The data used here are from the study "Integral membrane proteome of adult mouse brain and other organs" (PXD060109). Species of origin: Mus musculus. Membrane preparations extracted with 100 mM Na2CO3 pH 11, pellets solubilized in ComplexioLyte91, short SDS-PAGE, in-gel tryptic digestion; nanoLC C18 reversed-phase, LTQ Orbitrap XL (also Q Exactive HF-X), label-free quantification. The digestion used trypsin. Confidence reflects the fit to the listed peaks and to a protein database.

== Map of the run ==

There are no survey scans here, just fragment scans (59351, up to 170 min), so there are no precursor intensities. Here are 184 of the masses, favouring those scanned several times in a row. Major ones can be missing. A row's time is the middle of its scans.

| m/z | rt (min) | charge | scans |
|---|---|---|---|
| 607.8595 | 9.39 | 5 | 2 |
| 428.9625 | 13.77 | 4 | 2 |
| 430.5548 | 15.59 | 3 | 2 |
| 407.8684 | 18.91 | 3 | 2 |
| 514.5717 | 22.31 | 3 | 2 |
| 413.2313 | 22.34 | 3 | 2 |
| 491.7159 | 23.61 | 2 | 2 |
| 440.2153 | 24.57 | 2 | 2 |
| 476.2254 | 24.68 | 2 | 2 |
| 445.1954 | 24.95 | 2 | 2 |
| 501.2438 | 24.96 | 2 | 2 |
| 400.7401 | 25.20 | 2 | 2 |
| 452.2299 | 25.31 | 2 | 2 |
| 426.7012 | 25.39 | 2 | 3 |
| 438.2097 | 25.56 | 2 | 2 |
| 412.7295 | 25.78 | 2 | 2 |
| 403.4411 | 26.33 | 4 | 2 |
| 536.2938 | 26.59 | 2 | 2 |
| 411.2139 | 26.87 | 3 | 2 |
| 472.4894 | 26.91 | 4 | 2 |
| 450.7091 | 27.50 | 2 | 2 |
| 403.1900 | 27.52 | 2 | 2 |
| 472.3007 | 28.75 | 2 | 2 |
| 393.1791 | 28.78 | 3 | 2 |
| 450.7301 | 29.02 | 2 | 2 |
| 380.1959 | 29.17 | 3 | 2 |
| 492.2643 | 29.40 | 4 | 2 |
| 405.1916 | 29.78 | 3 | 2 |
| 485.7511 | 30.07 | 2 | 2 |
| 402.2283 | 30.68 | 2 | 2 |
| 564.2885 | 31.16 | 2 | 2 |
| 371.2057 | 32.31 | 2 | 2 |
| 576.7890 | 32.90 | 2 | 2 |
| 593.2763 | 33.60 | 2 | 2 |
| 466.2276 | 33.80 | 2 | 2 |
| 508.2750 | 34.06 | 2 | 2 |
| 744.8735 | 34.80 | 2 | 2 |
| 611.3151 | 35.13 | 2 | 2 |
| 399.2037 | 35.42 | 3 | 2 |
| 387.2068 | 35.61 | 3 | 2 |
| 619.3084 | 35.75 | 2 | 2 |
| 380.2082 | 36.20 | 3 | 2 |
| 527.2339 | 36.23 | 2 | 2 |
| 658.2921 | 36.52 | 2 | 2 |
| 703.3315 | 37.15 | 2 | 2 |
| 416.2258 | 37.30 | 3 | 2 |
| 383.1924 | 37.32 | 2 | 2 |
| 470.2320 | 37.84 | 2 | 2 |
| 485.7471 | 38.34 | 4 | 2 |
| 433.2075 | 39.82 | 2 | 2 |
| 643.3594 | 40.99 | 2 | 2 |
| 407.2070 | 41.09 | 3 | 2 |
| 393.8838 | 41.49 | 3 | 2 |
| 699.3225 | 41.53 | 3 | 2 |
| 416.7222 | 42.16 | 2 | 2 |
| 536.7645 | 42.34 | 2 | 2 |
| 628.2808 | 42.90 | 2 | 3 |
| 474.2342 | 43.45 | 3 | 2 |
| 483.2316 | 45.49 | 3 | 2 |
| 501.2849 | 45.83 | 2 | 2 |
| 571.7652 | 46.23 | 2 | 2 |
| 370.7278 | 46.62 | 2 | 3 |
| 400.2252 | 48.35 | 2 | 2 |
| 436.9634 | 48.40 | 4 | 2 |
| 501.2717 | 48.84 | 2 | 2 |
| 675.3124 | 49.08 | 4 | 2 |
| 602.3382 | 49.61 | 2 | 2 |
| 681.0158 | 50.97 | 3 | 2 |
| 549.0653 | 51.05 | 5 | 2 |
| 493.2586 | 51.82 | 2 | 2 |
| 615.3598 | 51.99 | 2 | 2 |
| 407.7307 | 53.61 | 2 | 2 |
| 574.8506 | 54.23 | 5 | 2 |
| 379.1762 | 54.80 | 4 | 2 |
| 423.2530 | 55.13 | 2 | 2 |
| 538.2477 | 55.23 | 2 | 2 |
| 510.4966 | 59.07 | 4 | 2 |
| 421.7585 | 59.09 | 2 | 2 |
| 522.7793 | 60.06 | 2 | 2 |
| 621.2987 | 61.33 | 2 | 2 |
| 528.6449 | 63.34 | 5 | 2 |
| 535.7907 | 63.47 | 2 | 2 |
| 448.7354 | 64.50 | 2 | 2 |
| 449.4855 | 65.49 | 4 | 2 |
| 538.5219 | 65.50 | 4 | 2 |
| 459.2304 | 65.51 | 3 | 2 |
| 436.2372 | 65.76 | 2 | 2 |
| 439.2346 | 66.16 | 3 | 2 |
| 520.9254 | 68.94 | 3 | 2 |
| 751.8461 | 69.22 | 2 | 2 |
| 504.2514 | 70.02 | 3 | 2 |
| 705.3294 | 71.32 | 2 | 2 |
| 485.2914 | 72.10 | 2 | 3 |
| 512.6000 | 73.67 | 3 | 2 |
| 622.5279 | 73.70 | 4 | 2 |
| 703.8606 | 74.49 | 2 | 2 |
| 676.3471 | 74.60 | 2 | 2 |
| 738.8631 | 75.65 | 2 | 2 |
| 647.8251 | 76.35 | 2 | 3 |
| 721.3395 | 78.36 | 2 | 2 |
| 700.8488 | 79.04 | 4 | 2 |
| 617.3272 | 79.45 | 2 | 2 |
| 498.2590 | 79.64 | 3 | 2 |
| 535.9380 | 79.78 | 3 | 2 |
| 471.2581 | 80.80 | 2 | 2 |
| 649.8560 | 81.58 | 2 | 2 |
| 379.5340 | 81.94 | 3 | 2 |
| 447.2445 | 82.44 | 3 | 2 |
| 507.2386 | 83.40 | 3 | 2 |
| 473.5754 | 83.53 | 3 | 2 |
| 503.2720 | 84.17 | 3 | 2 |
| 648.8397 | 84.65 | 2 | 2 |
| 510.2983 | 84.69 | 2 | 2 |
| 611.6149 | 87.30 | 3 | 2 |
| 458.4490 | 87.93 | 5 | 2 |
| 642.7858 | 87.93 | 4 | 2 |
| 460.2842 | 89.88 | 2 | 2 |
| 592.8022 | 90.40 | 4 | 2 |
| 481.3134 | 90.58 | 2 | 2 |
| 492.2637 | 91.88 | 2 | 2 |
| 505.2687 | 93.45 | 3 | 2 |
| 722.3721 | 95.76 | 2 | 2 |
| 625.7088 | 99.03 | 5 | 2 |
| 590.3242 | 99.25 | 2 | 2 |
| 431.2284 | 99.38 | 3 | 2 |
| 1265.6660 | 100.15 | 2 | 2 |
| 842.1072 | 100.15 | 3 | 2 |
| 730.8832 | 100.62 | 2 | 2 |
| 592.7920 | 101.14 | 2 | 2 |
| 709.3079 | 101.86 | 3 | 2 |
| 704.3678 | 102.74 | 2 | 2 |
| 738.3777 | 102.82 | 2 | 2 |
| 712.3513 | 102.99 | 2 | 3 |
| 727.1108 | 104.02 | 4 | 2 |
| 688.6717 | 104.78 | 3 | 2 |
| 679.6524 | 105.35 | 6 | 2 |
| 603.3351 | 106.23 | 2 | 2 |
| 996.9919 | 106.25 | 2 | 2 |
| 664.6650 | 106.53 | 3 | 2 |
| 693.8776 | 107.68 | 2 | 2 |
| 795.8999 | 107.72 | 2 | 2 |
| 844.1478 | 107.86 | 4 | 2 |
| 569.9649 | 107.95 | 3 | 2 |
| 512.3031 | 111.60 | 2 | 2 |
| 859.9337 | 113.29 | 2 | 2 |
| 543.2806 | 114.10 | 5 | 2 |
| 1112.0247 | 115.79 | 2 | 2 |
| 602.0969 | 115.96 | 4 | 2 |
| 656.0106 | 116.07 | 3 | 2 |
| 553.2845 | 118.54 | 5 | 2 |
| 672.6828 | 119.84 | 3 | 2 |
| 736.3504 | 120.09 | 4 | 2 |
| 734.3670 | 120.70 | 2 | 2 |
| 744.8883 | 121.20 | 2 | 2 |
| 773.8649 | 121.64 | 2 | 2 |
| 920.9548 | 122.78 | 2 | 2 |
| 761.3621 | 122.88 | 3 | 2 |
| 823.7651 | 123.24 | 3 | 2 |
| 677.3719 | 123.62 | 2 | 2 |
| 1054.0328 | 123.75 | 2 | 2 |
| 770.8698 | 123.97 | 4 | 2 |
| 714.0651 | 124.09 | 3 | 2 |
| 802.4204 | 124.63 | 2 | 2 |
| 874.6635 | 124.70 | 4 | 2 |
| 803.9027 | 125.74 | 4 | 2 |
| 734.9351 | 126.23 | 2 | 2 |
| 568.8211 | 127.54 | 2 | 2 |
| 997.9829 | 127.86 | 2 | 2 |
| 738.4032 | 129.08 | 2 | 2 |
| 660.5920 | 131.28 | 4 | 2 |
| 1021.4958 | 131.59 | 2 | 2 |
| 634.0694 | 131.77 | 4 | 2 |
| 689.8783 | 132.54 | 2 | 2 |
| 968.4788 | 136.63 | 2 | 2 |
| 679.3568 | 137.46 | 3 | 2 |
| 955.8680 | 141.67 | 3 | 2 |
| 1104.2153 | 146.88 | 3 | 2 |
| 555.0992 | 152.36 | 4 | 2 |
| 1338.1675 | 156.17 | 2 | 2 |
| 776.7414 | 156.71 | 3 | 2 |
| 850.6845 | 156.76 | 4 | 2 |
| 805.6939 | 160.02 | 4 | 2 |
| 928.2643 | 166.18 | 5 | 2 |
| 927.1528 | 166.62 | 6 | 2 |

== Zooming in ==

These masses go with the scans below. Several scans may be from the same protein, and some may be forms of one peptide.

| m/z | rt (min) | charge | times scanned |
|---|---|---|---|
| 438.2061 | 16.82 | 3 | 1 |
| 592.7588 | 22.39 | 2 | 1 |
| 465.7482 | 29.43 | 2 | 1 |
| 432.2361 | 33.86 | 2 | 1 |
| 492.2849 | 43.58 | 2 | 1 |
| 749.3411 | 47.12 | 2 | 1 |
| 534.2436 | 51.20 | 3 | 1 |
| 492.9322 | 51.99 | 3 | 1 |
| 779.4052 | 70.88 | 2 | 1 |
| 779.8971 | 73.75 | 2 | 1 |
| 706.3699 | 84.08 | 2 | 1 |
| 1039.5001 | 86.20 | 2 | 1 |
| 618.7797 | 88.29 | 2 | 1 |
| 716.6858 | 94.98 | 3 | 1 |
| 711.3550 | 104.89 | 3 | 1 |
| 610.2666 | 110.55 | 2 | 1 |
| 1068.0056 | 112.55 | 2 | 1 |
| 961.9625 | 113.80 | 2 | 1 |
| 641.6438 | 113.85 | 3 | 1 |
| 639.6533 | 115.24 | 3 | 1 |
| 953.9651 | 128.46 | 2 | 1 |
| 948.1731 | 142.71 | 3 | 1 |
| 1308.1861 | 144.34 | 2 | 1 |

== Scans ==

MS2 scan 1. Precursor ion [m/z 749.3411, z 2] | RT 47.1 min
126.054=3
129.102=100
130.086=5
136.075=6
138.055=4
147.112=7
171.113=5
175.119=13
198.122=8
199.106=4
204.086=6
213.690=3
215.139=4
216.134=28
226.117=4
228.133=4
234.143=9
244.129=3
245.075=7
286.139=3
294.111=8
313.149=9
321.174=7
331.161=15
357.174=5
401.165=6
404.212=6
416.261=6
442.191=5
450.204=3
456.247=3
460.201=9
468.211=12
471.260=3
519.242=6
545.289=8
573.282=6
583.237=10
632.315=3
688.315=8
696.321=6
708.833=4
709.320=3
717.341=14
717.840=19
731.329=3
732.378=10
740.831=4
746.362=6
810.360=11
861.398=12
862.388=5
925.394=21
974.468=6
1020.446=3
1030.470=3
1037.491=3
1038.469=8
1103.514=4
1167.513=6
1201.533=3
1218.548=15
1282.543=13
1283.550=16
Possible identities:
1. SKDEIDNLDM[+15.9949]SSK	99%
Identified fragments: y1 at 147.11, y2 at 234.14, y3 at 321.17, y4 at 468.21, y5 at 583.24, y6 at 696.32, y7 at 810.36, y8 at 925.39, y9 at 1038.47, y10 at 1167.51, y11 at 1282.54, b2 at 216.13, b3 at 331.16, b4 at 460.20, b5 at 573.28, b6 at 688.32, b9 at 1030.47, y1-H2O at 129.10, y1-NH3 at 130.09, y4-CH4SO at 404.21, y4-H2O at 450.20, y5-CH4SO at 519.24, y7-CH4SO at 746.36, y10-CH4SO at 1103.51, y11-CH4SO at 1218.55, b2-H2O at 198.12, b2-NH3 at 199.11, b3-H2O at 313.15, b4-H2O at 442.19, a5 at 545.29, precursor-CH4SO++ at 717.34, precursor-NH3++ at 740.83, precursor-CH4SO++ 13C at 717.84, y11 13C at 1283.55

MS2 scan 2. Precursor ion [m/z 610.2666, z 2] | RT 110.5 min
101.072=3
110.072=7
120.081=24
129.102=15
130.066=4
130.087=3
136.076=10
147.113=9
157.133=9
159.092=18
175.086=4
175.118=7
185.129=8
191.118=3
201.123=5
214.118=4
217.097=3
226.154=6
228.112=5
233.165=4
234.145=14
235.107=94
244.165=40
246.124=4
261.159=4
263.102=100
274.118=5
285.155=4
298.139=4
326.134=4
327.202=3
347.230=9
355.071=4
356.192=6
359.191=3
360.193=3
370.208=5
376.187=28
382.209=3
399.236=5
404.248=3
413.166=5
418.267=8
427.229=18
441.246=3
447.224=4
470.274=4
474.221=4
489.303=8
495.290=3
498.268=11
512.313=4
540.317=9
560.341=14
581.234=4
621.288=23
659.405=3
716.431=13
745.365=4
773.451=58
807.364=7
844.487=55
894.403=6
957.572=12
Possible identities:
1. [-17.0265]-QDVSWFDDPK	99%
Identified fragments: y1 at 147.11, y2 at 244.17, y3 at 359.19, y4 at 474.22, y5 at 621.29, y6 at 807.36, y7 at 894.40, b3 at 326.13, b4 at 413.17, y1-H2O at 129.10, y1-NH3 at 130.09, y2-H2O at 226.15, b5-H2O at 581.23, a3 at 298.14, immonium Q at 101.07, immonium F at 120.08, immonium W at 159.09

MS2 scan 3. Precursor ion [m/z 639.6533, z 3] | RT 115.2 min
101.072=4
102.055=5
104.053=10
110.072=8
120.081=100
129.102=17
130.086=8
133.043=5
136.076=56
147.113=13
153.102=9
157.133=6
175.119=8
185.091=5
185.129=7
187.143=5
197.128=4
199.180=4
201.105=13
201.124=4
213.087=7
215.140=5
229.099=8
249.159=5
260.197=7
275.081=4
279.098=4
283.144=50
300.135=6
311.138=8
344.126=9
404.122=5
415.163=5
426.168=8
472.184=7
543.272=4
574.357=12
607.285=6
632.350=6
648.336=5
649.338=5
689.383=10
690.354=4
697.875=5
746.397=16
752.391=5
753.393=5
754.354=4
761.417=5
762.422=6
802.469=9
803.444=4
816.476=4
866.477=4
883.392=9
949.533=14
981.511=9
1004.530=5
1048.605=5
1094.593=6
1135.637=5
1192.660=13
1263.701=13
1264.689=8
Possible identities:
1. FYDPMAGSVFLDGKEIK	99%
Identified fragments: y1 at 147.11, y2 at 260.20, y5 at 574.36, y6 at 689.38, y7 at 802.47, y8 at 949.53, y9 at 1048.61, y10 at 1135.64, y11 at 1192.66, y12 at 1263.70, y12++ at 632.35, y13++ at 697.88, y14++ at 746.40, b2 at 311.14, b3 at 426.17, y1-H2O at 129.10, y1-NH3 at 130.09, a2 at 283.14, internal DP-CO at 185.09, internal PM-CO at 201.11, internal DP at 213.09, internal PM at 229.10, internal YD at 279.10, internal PMA at 300.14, internal DPM at 344.13, internal DPMA at 415.16, immonium E at 102.06, immonium M at 104.05, immonium F at 120.08, immonium Y at 136.08

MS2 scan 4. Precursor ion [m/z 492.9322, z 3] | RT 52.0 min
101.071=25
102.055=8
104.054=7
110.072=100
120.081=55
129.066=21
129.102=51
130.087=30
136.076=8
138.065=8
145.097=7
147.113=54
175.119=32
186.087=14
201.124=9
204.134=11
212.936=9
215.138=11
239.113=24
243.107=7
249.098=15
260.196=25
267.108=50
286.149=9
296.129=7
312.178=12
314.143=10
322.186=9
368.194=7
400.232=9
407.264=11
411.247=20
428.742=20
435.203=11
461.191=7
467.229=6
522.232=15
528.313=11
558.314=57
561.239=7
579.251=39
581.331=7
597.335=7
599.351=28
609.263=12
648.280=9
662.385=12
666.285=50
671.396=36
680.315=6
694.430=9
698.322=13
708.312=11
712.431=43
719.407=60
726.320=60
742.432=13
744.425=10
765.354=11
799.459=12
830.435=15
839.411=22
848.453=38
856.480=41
Possible identities:
1. KGQTLALVGSSGC[+71.0371]GK	75%
2. something else	25%
Identified fragments: y1 at 147.11, y2 at 204.13, y4 at 435.20, y5 at 522.23, y6 at 609.26, y7 at 666.29, y8 at 765.35, b5 at 528.31, b6 at 599.35, b7 at 712.43, y1-H2O at 129.10, y1-NH3 at 130.09, y6-H2O++ at 296.13, y7-H2O at 648.28, b7-H2O at 694.43, immonium Q at 101.07

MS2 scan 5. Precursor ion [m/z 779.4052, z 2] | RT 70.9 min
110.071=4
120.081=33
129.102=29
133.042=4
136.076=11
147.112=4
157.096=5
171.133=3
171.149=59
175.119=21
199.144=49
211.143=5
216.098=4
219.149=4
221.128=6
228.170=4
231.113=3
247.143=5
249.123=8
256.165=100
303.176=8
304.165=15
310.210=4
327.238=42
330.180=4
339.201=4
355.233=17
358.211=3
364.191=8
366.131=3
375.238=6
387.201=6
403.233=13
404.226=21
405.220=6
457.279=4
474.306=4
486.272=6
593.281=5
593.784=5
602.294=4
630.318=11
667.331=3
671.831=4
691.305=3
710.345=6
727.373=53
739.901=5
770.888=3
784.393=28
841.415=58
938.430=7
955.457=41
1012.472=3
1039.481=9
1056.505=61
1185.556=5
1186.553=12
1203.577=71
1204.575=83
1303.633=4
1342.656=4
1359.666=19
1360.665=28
Possible identities:
1. VVGVFTNGGPPETQR	99%
Identified fragments: y1 at 175.12, y2 at 303.18, y3 at 404.23, y5 at 630.32, y6 at 727.37, y7 at 784.39, y8 at 841.42, y9 at 955.46, y10 at 1056.51, y11 at 1203.58, y11++ at 602.29, y13 at 1359.67, b2 at 199.14, b3 at 256.17, b4 at 355.23, y3-NH3 at 387.20, y6-NH3 at 710.35, y9-NH3 at 938.43, y10-NH3 at 1039.48, y11-H2O at 1185.56, y11-NH3 at 1186.55, y11-H2O++ at 593.28, a2 at 171.15, a3 at 228.17, a4 at 327.24, precursor-NH3++ at 770.89, internal VG-CO at 129.10, internal VG at 157.10, internal TN at 216.10, internal VF-CO at 219.15, internal FT-CO at 221.13, internal FT-H2O at 231.11, internal VF at 247.14, internal FT at 249.12, internal GVF at 304.17, internal VGVF at 403.23, immonium F at 120.08, y11-H2O++ 13C at 593.78, y11 13C at 1204.58, y13 13C at 1360.67

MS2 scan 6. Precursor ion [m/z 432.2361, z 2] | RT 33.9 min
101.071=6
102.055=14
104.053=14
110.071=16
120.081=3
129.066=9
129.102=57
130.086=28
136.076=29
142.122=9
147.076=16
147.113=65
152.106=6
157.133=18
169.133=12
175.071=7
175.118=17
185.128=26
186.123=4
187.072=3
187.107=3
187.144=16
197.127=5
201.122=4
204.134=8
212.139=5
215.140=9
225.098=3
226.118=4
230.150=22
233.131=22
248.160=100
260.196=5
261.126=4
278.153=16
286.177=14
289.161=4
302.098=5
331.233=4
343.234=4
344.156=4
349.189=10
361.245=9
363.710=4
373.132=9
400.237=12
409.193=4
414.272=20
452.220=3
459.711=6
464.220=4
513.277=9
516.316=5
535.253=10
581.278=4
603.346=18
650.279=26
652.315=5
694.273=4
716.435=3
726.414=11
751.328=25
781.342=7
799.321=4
Possible identities:
1. M[+15.9949]LSGQALK	99%
Identified fragments: y1 at 147.11, y2 at 260.20, y3 at 331.23, y4++ at 230.15, y5 at 516.32, y6 at 603.35, y7 at 716.44, b2 at 261.13, y1-H2O at 129.10, y1-NH3 at 130.09, b2-CH4SO at 197.13, a2 at 233.13, precursor-CH4SO++ at 400.24, internal SGQA at 344.16, immonium Q at 101.07, immonium M at 104.05

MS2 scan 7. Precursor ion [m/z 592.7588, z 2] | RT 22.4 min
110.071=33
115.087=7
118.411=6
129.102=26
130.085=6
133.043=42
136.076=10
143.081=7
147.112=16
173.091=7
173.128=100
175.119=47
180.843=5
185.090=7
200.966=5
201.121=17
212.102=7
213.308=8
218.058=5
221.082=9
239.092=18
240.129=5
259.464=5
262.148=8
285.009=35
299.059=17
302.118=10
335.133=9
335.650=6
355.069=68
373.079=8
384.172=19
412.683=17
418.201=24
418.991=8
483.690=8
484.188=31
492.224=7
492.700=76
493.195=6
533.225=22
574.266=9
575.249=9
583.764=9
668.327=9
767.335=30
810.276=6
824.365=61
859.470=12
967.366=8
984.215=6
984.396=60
Possible identities:
1. SIC[+57.0215]GPHDQDR	99%
Identified fragments: y1 at 175.12, y3 at 418.20, y4 at 533.23, y5++ at 335.65, y6 at 767.34, y6++ at 384.17, y7 at 824.37, y7++ at 412.68, y8 at 984.40, y8++ at 492.70, b2 at 201.12, y8-NH3 at 967.37, y8-H2O++ at 483.69, y8-NH3++ at 484.19, a2 at 173.13, precursor-H2O++ at 583.76, internal C[+57.0215]G at 218.06, immonium H at 110.07, immonium C(cam) at 133.04

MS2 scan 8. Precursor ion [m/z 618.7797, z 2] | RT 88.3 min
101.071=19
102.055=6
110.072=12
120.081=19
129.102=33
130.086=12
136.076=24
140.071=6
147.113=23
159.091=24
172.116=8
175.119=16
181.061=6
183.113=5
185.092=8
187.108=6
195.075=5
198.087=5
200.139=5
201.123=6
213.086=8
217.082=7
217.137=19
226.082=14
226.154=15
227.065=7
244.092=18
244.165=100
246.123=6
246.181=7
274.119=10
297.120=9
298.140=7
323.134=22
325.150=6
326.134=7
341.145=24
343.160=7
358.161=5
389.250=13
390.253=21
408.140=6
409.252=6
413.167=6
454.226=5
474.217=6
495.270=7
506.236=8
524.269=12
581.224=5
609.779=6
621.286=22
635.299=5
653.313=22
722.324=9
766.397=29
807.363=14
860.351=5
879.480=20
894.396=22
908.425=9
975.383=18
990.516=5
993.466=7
Compared with scan 2, the neutral mass is about 17.03 Da heavier. Shared peaks include scan 2's y1, y2, y4, y5, y6 and y7. Moved by the same mass: that scan's b3 to 343.16.
Possible identities:
1. QDVSWFDDPK	99%
Identified fragments: y1 at 147.11, y2 at 244.17, y4 at 474.22, y5 at 621.29, y6 at 807.36, y7 at 894.40, y8 at 993.47, b2 at 244.09, b3 at 343.16, y1-H2O at 129.10, y1-NH3 at 130.09, y2-H2O at 226.15, b2-H2O at 226.08, b2-NH3 at 227.07, b3-H2O at 325.15, b3-NH3 at 326.13, b4-NH3 at 413.17, b7-H2O at 860.35, b8-H2O at 975.38, a1 at 101.07, precursor-H2O++ at 609.78, internal DP-CO at 185.09, internal VS at 187.11, internal DP at 213.09, internal SW-CO at 246.12, internal SW at 274.12, immonium F at 120.08, immonium W at 159.09
Another precursor seems to contribute: ETQLLEDYVK (2+), giving y2 at 246.18, y4 at 524.27, y5 at 653.31, y6 at 766.40, y7 at 879.48

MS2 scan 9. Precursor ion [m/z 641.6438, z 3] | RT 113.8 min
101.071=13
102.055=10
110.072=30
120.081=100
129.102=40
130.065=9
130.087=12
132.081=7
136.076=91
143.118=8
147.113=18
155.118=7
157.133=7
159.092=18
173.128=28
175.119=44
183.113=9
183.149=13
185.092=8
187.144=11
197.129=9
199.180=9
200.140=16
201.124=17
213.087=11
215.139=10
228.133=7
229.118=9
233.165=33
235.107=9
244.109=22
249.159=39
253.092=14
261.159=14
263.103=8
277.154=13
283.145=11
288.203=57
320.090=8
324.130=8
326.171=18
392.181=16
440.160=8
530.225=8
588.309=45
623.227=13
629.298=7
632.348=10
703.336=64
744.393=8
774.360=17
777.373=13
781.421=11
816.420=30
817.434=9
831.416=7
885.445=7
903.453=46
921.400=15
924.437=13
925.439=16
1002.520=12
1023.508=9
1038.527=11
Possible identities:
1. LYDPLDGM[+15.9949]VSIDGQDIR	99%
Identified fragments: y1 at 175.12, y2 at 288.20, y5 at 588.31, y6 at 703.34, y7 at 816.42, y8 at 903.45, y9 at 1002.52, b2 at 277.15, b3 at 392.18, b7 at 774.36, b8 at 921.40, y8-H2O at 885.45, a2 at 249.16, internal SI-CO at 173.13, internal SI-H2O at 183.11, internal DP-CO at 185.09, internal SI at 201.12, internal DP at 213.09, internal LD at 229.12, internal DGM[+15.9949] at 320.09, internal DPL at 326.17, internal PLDGM[+15.9949] at 530.23, internal PLDGM[+15.9949]V at 629.30, immonium Q at 101.07, immonium Y at 136.08

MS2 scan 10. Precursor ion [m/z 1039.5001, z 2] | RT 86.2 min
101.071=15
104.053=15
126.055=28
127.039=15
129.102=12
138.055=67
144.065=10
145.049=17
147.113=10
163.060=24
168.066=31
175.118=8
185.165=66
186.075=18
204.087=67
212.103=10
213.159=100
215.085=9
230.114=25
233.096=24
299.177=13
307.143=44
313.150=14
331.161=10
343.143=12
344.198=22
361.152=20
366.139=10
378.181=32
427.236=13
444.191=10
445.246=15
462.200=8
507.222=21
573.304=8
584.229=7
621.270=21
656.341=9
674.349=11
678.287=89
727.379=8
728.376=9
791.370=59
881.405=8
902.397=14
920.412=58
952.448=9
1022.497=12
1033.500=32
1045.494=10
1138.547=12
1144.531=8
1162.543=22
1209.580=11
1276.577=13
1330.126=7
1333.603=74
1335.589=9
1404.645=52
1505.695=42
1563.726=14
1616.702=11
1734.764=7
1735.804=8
Possible identities:
1. LVMTQTAGNEIELGNEAC[+57.0215]K	99%
Identified fragments: y1 at 147.11, y2 at 307.14, y3 at 378.18, y4 at 507.22, y5 at 621.27, y6 at 678.29, y7 at 791.37, y8 at 920.41, y9 at 1033.50, y10 at 1162.54, y11 at 1276.58, y12 at 1333.60, y13 at 1404.65, y14 at 1505.70, y16 at 1734.76, b2 at 213.16, b3 at 344.20, b4 at 445.25, b5 at 573.30, b6 at 674.35, b10 at 1045.49, y1-H2O at 129.10, y3-NH3 at 361.15, y8-H2O at 902.40, y10-H2O at 1144.53, y15-NH3 at 1616.70, b4-H2O at 427.24, b6-H2O at 656.34, b7-H2O at 727.38, b7-NH3 at 728.38, a2 at 185.17, internal TQ-H2O at 212.10, internal MT-H2O at 215.09, internal TQ at 230.11, internal MT at 233.10, internal TQT-H2O at 313.15, internal TQT at 331.16, internal MTQT at 462.20, immonium Q at 101.07, immonium M at 104.05

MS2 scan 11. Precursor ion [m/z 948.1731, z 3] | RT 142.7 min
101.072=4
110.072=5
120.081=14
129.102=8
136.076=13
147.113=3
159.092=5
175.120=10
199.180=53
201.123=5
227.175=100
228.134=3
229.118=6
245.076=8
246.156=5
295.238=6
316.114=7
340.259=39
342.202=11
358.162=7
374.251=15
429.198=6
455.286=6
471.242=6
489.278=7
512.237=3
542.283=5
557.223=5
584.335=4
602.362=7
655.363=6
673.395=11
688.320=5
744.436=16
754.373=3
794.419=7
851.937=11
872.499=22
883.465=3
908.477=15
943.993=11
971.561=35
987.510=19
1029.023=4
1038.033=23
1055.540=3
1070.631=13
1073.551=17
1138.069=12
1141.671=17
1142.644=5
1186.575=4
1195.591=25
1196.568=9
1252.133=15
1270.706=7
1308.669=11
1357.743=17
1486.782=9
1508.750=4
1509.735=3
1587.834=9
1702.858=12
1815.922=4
Possible identities:
1. ILLLDEATSALDTESEAVVQAALDKAR	99%
Identified fragments: y1 at 175.12, y2 at 246.16, y3 at 374.25, y4 at 489.28, y5 at 602.36, y6 at 673.40, y7 at 744.44, y8 at 872.50, y9 at 971.56, y10 at 1070.63, y11 at 1141.67, y12 at 1270.71, y13 at 1357.74, y14 at 1486.78, y15 at 1587.83, y15++ at 794.42, y16 at 1702.86, y16++ at 851.94, y17++ at 908.48, y18++ at 943.99, y19++ at 987.51, y20++ at 1038.03, y21++ at 1073.55, y22++ at 1138.07, y23++ at 1195.59, y24++ at 1252.13, y25++ at 1308.67, b2 at 227.18, b3 at 340.26, y20-H2O++ at 1029.02, y23-H2O++ at 1186.58, a2 at 199.18, internal LD-CO at 201.12, internal VQ at 228.13, internal LD at 229.12, internal DE at 245.08, internal DEA at 316.11, internal LLD at 342.20, internal LDE at 358.16, internal LDEA at 429.20, internal LLLD at 455.29, internal LLDE at 471.24, immonium Q at 101.07

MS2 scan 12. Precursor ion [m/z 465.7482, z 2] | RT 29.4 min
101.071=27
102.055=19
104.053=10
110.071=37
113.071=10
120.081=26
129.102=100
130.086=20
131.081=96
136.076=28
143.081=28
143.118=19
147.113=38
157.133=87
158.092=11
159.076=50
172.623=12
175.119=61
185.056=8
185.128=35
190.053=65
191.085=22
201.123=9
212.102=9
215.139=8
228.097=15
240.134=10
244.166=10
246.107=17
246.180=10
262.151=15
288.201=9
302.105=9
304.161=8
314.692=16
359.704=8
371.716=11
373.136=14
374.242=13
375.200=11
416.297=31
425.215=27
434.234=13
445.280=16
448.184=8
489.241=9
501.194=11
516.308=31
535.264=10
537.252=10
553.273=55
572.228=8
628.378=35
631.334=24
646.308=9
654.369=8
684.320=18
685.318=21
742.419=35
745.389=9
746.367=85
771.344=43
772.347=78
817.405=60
Possible identities:
1. LAN[+0.9840]DAAQVK	99%
Identified fragments: y1 at 147.11, y2 at 246.18, y3 at 374.24, y4 at 445.28, y5 at 516.31, y6 at 631.33, y7 at 746.37, y8 at 817.41, b2 at 185.13, b7 at 685.32, y1-H2O at 129.10, y1-NH3 at 130.09, a2 at 157.13, internal AN[+0.9840]DA at 373.14, immonium Q at 101.07

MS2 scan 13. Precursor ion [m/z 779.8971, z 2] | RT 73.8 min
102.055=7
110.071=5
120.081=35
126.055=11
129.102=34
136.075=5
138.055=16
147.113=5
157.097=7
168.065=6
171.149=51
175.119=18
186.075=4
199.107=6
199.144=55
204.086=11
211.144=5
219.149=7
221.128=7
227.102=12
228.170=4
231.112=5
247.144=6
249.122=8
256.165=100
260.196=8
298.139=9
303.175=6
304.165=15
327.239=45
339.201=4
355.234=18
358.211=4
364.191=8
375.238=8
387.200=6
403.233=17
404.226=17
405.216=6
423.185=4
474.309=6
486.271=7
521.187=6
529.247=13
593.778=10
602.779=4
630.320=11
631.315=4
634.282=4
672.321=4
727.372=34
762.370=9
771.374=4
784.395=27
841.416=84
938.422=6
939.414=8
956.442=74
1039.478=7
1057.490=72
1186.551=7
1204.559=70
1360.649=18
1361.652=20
Against scan 5, this peptide measures about 0.98 Da heavier. Shared peaks include scan 5's b4, y1, y2, y3, y5, y6, y7 and y8. Moved by the same mass, divided by the ion's charge: that scan's y9 to 956.44, y10 to 1057.49, y11 to 1204.56, y11++ to 602.78, y13 to 1360.65.
Possible identities:
1. VVGVFTN[+0.9840]GGPPETQR	99%
Identified fragments: y1 at 175.12, y2 at 303.18, y3 at 404.23, y5 at 630.32, y6 at 727.37, y7 at 784.40, y8 at 841.42, y9 at 956.44, y10 at 1057.49, y10++ at 529.25, y11 at 1204.56, y11++ at 602.78, y13 at 1360.65, b2 at 199.14, b3 at 256.17, b4 at 355.23, y3-NH3 at 387.20, y9-NH3 at 939.41, y10-H2O at 1039.48, y11-H2O at 1186.55, y11-H2O++ at 593.78, a2 at 171.15, a3 at 228.17, a4 at 327.24, internal VG-CO at 129.10, internal VG at 157.10, internal PE-CO at 199.11, internal VF-CO at 219.15, internal FT-CO at 221.13, internal PE at 227.10, internal FT-H2O at 231.11, internal VF at 247.14, internal FT at 249.12, internal GVF at 304.17, internal VGVF at 403.23, internal GVFT at 405.22, immonium E at 102.06, immonium F at 120.08, y13 13C at 1361.65

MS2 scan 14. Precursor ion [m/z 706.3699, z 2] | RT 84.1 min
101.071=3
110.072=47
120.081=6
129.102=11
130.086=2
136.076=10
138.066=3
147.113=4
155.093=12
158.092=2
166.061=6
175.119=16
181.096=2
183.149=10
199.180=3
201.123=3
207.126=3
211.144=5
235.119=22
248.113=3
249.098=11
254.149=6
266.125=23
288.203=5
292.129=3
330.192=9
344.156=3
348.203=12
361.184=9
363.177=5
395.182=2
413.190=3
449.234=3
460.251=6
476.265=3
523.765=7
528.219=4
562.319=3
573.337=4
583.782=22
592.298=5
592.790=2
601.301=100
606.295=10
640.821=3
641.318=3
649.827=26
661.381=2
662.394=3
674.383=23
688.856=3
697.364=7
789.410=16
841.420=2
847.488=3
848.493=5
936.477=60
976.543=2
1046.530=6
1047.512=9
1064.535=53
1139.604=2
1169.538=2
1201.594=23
Possible identities:
1. LPHQFDTLVGER	99%
Identified fragments: y1 at 175.12, y3 at 361.18, y4 at 460.25, y5 at 573.34, y6 at 674.38, y7 at 789.41, y8 at 936.48, y9 at 1064.54, y10 at 1201.59, y10++ at 601.30, y11++ at 649.83, b2 at 211.14, b3 at 348.20, b4 at 476.27, y1-NH3 at 158.09, y3-NH3 at 344.16, y9-H2O at 1046.53, y9-NH3 at 1047.51, y9-H2O++ at 523.77, y10-H2O++ at 592.30, y10-NH3++ at 592.79, y11-H2O++ at 640.82, y11-NH3++ at 641.32, b3-H2O at 330.19, a2 at 183.15, precursor-H2O++ at 697.36, internal PH-CO at 207.13, internal PH at 235.12, internal HQ at 266.13, internal PHQ at 363.18, internal HQF at 413.19, internal HQFD at 528.22, immonium Q at 101.07, immonium H at 110.07, immonium F at 120.08

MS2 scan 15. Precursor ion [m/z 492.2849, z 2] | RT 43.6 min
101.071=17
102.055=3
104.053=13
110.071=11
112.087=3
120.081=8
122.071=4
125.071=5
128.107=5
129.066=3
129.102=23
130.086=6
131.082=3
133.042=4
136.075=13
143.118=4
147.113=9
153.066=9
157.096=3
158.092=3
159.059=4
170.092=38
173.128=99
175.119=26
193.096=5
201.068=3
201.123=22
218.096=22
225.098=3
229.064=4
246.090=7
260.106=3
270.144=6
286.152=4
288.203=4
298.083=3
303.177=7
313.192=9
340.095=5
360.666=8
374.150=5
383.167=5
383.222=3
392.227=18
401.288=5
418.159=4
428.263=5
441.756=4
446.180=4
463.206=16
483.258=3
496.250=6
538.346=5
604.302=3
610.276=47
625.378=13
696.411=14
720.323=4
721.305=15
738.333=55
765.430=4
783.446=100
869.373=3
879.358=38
Possible identities:
1. TVSASHIIR	99%
Identified fragments: y1 at 175.12, y2 at 288.20, y3 at 401.29, y4 at 538.35, y5 at 625.38, y5++ at 313.19, y6 at 696.41, y7 at 783.45, y7++ at 392.23, b2 at 201.12, y1-NH3 at 158.09, y7-H2O at 765.43, y7-H2O++ at 383.22, b3-H2O at 270.14, a2 at 173.13, internal SH at 225.10, internal SASH at 383.17, immonium H at 110.07, immonium R-NH3 at 112.09

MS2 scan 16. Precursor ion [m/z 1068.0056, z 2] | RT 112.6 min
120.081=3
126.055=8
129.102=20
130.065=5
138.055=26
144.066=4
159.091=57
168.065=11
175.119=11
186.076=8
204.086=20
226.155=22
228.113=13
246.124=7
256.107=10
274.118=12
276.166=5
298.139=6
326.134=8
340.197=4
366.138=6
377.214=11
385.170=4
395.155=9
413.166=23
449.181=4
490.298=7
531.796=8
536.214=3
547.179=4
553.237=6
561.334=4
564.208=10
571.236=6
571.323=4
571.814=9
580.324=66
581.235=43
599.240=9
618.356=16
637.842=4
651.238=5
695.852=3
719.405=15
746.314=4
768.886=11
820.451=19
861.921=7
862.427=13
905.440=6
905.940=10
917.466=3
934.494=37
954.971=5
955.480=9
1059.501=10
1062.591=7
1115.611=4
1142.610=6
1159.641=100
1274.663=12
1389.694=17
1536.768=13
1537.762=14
Compared with scan 2, the neutral mass is about 915.48 Da heavier. Recurring here: that scan's b3 and b4. Moved by the same mass: that scan's y1 to 1062.59 (y10 here), y2 to 1159.64 (y11 here), y3 to 1274.66 (y12 here), y4 to 1389.69 (y13 here), y5 to 1536.77 (y14 here).
Possible identities:
1. [-17.0265]-QDVSWFDDPKNTTGALTTR	99%
Identified fragments: y1 at 175.12, y2 at 276.17, y3 at 377.21, y4 at 490.30, y5 at 561.33, y6 at 618.36, y7 at 719.41, y8 at 820.45, y9 at 934.49, y10 at 1062.59, y10++ at 531.80, y11 at 1159.64, y11++ at 580.32, y12 at 1274.66, y12++ at 637.84, y13 at 1389.69, y14 at 1536.77, y14++ at 768.89, y15++ at 861.92, y16++ at 905.44, y17++ at 954.97, b3 at 326.13, b4 at 413.17, b5 at 599.24, b6 at 746.31, y9-NH3 at 917.47, y11-NH3 at 1142.61, y11-H2O++ at 571.32, y11-NH3++ at 571.81, b4-H2O at 395.16, b5-H2O at 581.24, a3 at 298.14, a4 at 385.17, internal PK at 226.16, internal SW-CO at 246.12, internal SW-H2O at 256.11, internal SW at 274.12, internal PKN at 340.20, internal WFD at 449.18, internal SWFD at 536.21, internal WFDD at 564.21, immonium F at 120.08, immonium W at 159.09, y15++ 13C at 862.43, y16++ 13C at 905.94, y17++ 13C at 955.48, y14 13C at 1537.76

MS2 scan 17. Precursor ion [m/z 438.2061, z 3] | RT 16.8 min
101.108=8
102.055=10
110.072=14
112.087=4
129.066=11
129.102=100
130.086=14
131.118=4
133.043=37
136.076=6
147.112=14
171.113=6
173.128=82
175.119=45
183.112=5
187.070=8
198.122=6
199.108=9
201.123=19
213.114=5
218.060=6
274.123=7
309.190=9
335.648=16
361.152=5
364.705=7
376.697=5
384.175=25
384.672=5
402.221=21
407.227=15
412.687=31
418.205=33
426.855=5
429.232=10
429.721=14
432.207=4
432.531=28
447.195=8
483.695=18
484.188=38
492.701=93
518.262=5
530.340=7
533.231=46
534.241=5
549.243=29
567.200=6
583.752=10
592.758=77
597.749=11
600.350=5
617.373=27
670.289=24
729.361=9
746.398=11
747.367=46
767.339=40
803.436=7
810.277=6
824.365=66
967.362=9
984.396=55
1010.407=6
Compared with scan 7, this peptide measures about 128.09 Da heavier. Shared peaks include scan 7's y4, y5++, y6, y6++, y7, y7++, y8 and y8++.
Possible identities:
1. KSIC[+57.0215]GPHDQDR	99%
Identified fragments: y1 at 175.12, y3 at 418.21, y4 at 533.23, y5 at 670.29, y5++ at 335.65, y6 at 767.34, y6++ at 384.18, y7 at 824.37, y7++ at 412.69, y8 at 984.40, y8++ at 492.70, y9++ at 549.24, y10++ at 592.76, y8-NH3 at 967.36, y8-H2O++ at 483.70, y8-NH3++ at 484.19, y10-H2O++ at 583.75, b2-H2O at 198.12, b2-NH3 at 199.11, a1 at 101.11, precursor-H2O+++ at 432.21, precursor-NH3+++ at 432.53, internal SI-CO at 173.13, internal SI-H2O at 183.11, internal SI at 201.12, internal C[+57.0215]G at 218.06, internal IC[+57.0215] at 274.12, internal SIC[+57.0215] at 361.15, immonium H at 110.07, immonium R-NH3 at 112.09, immonium C(cam) at 133.04

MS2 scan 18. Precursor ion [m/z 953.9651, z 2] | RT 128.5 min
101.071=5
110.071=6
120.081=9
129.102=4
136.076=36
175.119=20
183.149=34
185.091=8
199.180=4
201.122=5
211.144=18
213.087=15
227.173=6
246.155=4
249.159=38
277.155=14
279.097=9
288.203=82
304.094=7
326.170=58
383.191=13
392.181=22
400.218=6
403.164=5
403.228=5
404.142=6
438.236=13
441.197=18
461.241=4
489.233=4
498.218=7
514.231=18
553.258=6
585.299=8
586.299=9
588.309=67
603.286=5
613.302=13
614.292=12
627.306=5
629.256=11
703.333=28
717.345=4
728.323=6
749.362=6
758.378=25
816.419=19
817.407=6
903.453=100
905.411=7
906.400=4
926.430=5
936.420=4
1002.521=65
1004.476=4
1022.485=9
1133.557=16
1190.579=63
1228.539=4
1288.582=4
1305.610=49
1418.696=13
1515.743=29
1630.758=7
Compared with scan 9, the neutral mass is about 15.99 Da lighter. The peaks in common include that scan's b3, y1, y2, y5, y6, y7, y8 and y9. Moved by the same mass: scan 9's b8 to 905.41.
Possible identities:
1. LYDPLDGMVSIDGQDIR	99%
Identified fragments: y1 at 175.12, y2 at 288.20, y3 at 403.23, y5 at 588.31, y6 at 703.33, y7 at 816.42, y8 at 903.45, y9 at 1002.52, y10 at 1133.56, y11 at 1190.58, y12 at 1305.61, y13 at 1418.70, y14 at 1515.74, y14++ at 758.38, y15 at 1630.76, b2 at 277.16, b3 at 392.18, b4 at 489.23, b6 at 717.35, b8 at 905.41, b9 at 1004.48, y12-NH3 at 1288.58, a2 at 249.16, a4 at 461.24, internal PL-CO at 183.15, internal DP-CO at 185.09, internal SI at 201.12, internal PL at 211.14, internal DP at 213.09, internal YD at 279.10, internal DGM at 304.09, internal DPL at 326.17, internal PLDG at 383.19, internal DGMV at 403.16, internal DPLD at 441.20, internal PLDGM at 514.23, internal PLDGMV at 613.30, immonium Q at 101.07, immonium Y at 136.08

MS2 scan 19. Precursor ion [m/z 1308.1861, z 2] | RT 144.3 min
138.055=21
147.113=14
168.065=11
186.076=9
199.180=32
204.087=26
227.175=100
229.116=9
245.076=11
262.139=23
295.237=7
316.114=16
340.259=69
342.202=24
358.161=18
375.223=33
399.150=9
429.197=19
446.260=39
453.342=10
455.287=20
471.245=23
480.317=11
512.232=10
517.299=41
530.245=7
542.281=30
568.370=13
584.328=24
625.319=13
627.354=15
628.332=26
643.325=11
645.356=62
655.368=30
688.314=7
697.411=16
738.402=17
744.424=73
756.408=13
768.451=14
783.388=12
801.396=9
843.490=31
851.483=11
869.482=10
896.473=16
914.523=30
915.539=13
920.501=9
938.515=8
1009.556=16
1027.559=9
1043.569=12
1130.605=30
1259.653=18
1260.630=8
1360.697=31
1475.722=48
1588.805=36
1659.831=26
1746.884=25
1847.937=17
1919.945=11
Relative to scan 11, this peptide measures about 227.14 Da lighter. The peaks in common include scan 11's b2 and b3. Shifted by that mass: scan 11's y3 to 147.11 (y1 here), y4 to 262.14 (y2 here), y5 to 375.22 (y3 here), y6 to 446.26 (y4 here), y7 to 517.30 (y5 here).
Possible identities:
1. ILLLDEATSALDTESEAVVQAALDK	99%
Identified fragments: y1 at 147.11, y2 at 262.14, y3 at 375.22, y4 at 446.26, y5 at 517.30, y6 at 645.36, y7 at 744.42, y8 at 843.49, y9 at 914.52, y10 at 1043.57, y11 at 1130.61, y12 at 1259.65, y13 at 1360.70, y14 at 1475.72, y15 at 1588.81, y16 at 1659.83, y17 at 1746.88, y18 at 1847.94, b2 at 227.18, b3 at 340.26, b4 at 453.34, b5 at 568.37, b6 at 697.41, b7 at 768.45, b10 at 1027.56, y6-NH3 at 628.33, b8-H2O at 851.48, b9-H2O at 938.52, b10-H2O at 1009.56, a2 at 199.18, internal LD at 229.12, internal DE at 245.08, internal DEA at 316.11, internal LLD at 342.20, internal LDE at 358.16, internal LDEA at 429.20, internal LLLD at 455.29, internal LLDE at 471.25

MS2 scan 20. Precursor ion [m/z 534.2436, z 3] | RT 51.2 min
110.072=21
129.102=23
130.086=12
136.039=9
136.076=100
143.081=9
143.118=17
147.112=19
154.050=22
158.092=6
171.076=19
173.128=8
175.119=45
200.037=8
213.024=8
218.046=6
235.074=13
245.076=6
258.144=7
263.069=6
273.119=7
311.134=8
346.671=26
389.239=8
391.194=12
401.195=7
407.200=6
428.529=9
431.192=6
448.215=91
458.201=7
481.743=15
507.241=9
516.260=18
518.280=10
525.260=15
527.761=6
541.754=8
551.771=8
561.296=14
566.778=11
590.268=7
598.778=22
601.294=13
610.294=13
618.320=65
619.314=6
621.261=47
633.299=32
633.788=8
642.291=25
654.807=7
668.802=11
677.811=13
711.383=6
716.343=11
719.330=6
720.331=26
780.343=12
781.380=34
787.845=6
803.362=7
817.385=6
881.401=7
Possible identities:
1. YGREDVTM[+15.9949]DEIEK	99%
Identified fragments: y1 at 147.11, y3 at 389.24, y4 at 518.28, y6 at 780.34, y12++ at 719.33, b5 at 621.26, b5++ at 311.13, b6 at 720.33, y1-H2O at 129.10, y1-NH3 at 130.09, y2-H2O at 258.14, y6-CH4SO at 716.34, b7-H2O at 803.36, internal GRED at 458.20, immonium Y at 136.08

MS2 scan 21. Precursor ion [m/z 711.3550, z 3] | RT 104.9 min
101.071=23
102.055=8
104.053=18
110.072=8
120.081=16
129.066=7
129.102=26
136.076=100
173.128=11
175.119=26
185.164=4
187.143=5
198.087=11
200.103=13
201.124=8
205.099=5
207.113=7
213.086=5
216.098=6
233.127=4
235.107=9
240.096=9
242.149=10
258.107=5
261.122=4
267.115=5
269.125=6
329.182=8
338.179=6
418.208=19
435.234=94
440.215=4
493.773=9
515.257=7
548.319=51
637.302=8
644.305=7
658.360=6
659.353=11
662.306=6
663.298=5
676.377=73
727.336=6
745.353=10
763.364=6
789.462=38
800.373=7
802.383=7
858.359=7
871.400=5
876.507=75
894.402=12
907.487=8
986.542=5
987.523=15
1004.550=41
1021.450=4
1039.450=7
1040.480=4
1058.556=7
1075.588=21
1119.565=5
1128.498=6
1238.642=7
Possible identities:
1. EQKFETMYAQSLQIPYR	99%
Identified fragments: y1 at 175.12, y2 at 338.18, y3 at 435.23, y4 at 548.32, y5 at 676.38, y6 at 789.46, y8 at 1004.55, y9 at 1075.59, y10 at 1238.64, b2 at 258.11, b6 at 763.36, b7 at 894.40, b9 at 1128.50, y3-NH3 at 418.21, y5-NH3 at 659.35, y8-H2O at 986.54, y8-NH3 at 987.52, y8-H2O++ at 493.77, y9-NH3 at 1058.56, b2-H2O at 240.10, b4-H2O at 515.26, b5-H2O at 644.31, b6-H2O at 745.35, b8-H2O at 1039.45, b11-H2O++ at 663.30, a1 at 102.06, internal SL-CO at 173.13, internal QS-H2O at 198.09, internal AQ at 200.10, internal SL at 201.12, internal YA-CO at 207.11, internal QS at 216.10, internal PY-CO at 233.13, internal YA at 235.11, internal LQ at 242.15, internal PY at 261.12, internal QSL at 329.18, immonium Q at 101.07, immonium M at 104.05, immonium F at 120.08, immonium Y at 136.08

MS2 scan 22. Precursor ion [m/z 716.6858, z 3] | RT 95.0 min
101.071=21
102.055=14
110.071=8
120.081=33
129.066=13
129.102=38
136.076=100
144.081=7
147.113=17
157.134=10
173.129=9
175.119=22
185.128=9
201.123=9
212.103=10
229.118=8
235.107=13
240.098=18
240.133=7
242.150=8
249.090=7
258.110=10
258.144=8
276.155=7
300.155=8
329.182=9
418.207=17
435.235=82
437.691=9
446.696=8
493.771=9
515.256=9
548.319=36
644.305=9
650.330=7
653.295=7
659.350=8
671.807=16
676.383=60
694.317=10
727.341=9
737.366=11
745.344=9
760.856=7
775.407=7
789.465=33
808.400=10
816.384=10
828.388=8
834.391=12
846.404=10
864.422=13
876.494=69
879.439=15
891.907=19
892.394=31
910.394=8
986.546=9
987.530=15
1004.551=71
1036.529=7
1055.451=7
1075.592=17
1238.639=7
Against scan 21, the neutral mass is about 15.99 Da heavier. Recurring here: scan 21's y1, y3, y4, y5, y6, y8, y9 and y10. Shifted by that mass: that scan's b7 to 910.39.
Possible identities:
1. EQKFETM[+15.9949]YAQSLQIPYR	99%
Identified fragments: y1 at 175.12, y3 at 435.24, y4 at 548.32, y5 at 676.38, y6 at 789.47, y7 at 876.49, y8 at 1004.55, y9 at 1075.59, y10 at 1238.64, y13++ at 808.40, b2 at 258.11, b7 at 910.39, y3-NH3 at 418.21, y5-NH3 at 659.35, y8-H2O at 986.55, y8-NH3 at 987.53, y8-H2O++ at 493.77, b2-H2O at 240.10, b4-H2O at 515.26, b5-H2O at 644.31, b6-H2O at 745.34, b7-CH4SO at 846.40, b7-H2O at 892.39, b7-H2O++ at 446.70, b8-H2O at 1055.45, a1 at 102.06, internal SL-CO at 173.13, internal SL at 201.12, internal YA at 235.11, internal LQ at 242.15, internal TM[+15.9949] at 249.09, internal QSL at 329.18, immonium Q at 101.07, immonium F at 120.08, immonium Y at 136.08

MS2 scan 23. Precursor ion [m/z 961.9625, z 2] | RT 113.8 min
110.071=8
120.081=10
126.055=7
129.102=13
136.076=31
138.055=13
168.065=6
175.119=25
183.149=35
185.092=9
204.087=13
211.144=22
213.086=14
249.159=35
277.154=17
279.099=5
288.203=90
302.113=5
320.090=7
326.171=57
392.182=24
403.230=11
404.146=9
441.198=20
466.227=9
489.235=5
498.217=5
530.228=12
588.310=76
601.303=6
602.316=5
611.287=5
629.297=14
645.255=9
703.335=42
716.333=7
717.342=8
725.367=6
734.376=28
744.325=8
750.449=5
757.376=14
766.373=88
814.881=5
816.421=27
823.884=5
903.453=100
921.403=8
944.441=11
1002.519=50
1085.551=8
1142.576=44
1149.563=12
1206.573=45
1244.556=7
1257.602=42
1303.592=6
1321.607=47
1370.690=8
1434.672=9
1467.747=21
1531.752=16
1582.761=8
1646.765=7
Same neutral mass as scan 9, in a different charge state and at about the same time. The peaks in common include that scan's b8, y1, y2, y5, y6, y7, y8 and y9.
Possible identities:
1. LYDPLDGM[+15.9949]VSIDGQDIR	99%
Identified fragments: y1 at 175.12, y2 at 288.20, y3 at 403.23, y5 at 588.31, y6 at 703.34, y7 at 816.42, y8 at 903.45, y9 at 1002.52, y10 at 1149.56, y11 at 1206.57, y12 at 1321.61, y13 at 1434.67, y14 at 1531.75, y14++ at 766.37, y15 at 1646.77, y15++ at 823.88, b2 at 277.15, b3 at 392.18, b4 at 489.24, b5 at 602.32, b6 at 717.34, b8 at 921.40, y10-CH4SO at 1085.55, y11-CH4SO at 1142.58, y12-CH4SO at 1257.60, y12-H2O at 1303.59, y13-CH4SO at 1370.69, y14-CH4SO at 1467.75, y14-CH4SO++ at 734.38, y14-H2O++ at 757.38, y15-CH4SO at 1582.76, y15-H2O++ at 814.88, a2 at 249.16, internal PL-CO at 183.15, internal DP-CO at 185.09, internal PL at 211.14, internal DP at 213.09, internal YD at 279.10, internal DGM[+15.9949] at 320.09, internal DPL at 326.17, internal DPLD at 441.20, internal PLDGM[+15.9949] at 530.23, internal PLDGM[+15.9949]V at 629.30, immonium Y at 136.08

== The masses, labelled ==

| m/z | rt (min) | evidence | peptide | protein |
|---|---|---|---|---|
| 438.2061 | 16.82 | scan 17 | KSIC[+57.0215]GPHDQDR | Abcb1a |
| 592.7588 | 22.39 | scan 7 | SIC[+57.0215]GPHDQDR | Abcb1a |
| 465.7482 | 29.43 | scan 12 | LAN[+0.9840]DAAQVK | Abcb1a |
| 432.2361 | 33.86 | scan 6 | M[+15.9949]LSGQALK | Abcb1a |
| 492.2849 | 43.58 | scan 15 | TVSASHIIR | Abcb1a |
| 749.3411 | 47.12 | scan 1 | SKDEIDNLDM[+15.9949]SSK | Abcb1a |
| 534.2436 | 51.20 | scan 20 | YGREDVTM[+15.9949]DEIEK | Abcb1a (or a close relative) |
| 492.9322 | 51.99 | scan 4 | KGQTLALVGSSGC[+71.0371]GK (uncertain) | Abcb1a (or a close relative), if the peptide is right |
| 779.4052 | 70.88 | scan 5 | VVGVFTNGGPPETQR | Abcb1a |
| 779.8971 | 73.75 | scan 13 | VVGVFTN[+0.9840]GGPPETQR | Abcb1a |
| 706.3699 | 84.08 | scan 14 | LPHQFDTLVGER | Abcb1a (or a close relative) |
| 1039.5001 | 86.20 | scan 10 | LVMTQTAGNEIELGNEAC[+57.0215]K | Abcb1a |
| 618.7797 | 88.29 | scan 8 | QDVSWFDDPK | Abcb1a |
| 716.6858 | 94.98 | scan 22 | EQKFETM[+15.9949]YAQSLQIPYR | Abcb1a |
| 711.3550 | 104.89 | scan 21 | EQKFETMYAQSLQIPYR | Abcb1a |
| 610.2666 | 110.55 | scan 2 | [-17.0265]-QDVSWFDDPK | Abcb1a |
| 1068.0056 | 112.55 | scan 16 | [-17.0265]-QDVSWFDDPKNTTGALTTR | Abcb1a |
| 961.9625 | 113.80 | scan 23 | LYDPLDGM[+15.9949]VSIDGQDIR | Abcb1a |
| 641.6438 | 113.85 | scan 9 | LYDPLDGM[+15.9949]VSIDGQDIR | Abcb1a |
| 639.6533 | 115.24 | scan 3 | FYDPMAGSVFLDGKEIK | Abcb1a (or a close relative) |
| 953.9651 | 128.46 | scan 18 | LYDPLDGMVSIDGQDIR | Abcb1a |
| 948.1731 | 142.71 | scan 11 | ILLLDEATSALDTESEAVVQAALDKAR | Abcb1a (or a close relative) |
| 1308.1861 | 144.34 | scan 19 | ILLLDEATSALDTESEAVVQAALDK | Abcb1a (or a close relative) |

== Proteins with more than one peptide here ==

- Scans 1, 2, 3, 5, 6, 7, 8, 9, 10, 11, 12, 13, 14, 15, 16, 17, 18, 19, 20, 21, 22 and 23: 17 peptides of ATP-dependent translocase ABCB1 (Abcb1a, P21447). These scans cover residues 439-455, 486-498, 512-523, 547-573, 621-652, 666-676, 731-745, 795-822, 874-881, 909-925, 998-1006 and 1082-1098 of its 1276 residues. 5 of the peptides could also come from a close relative. Scan 4 may belong here too.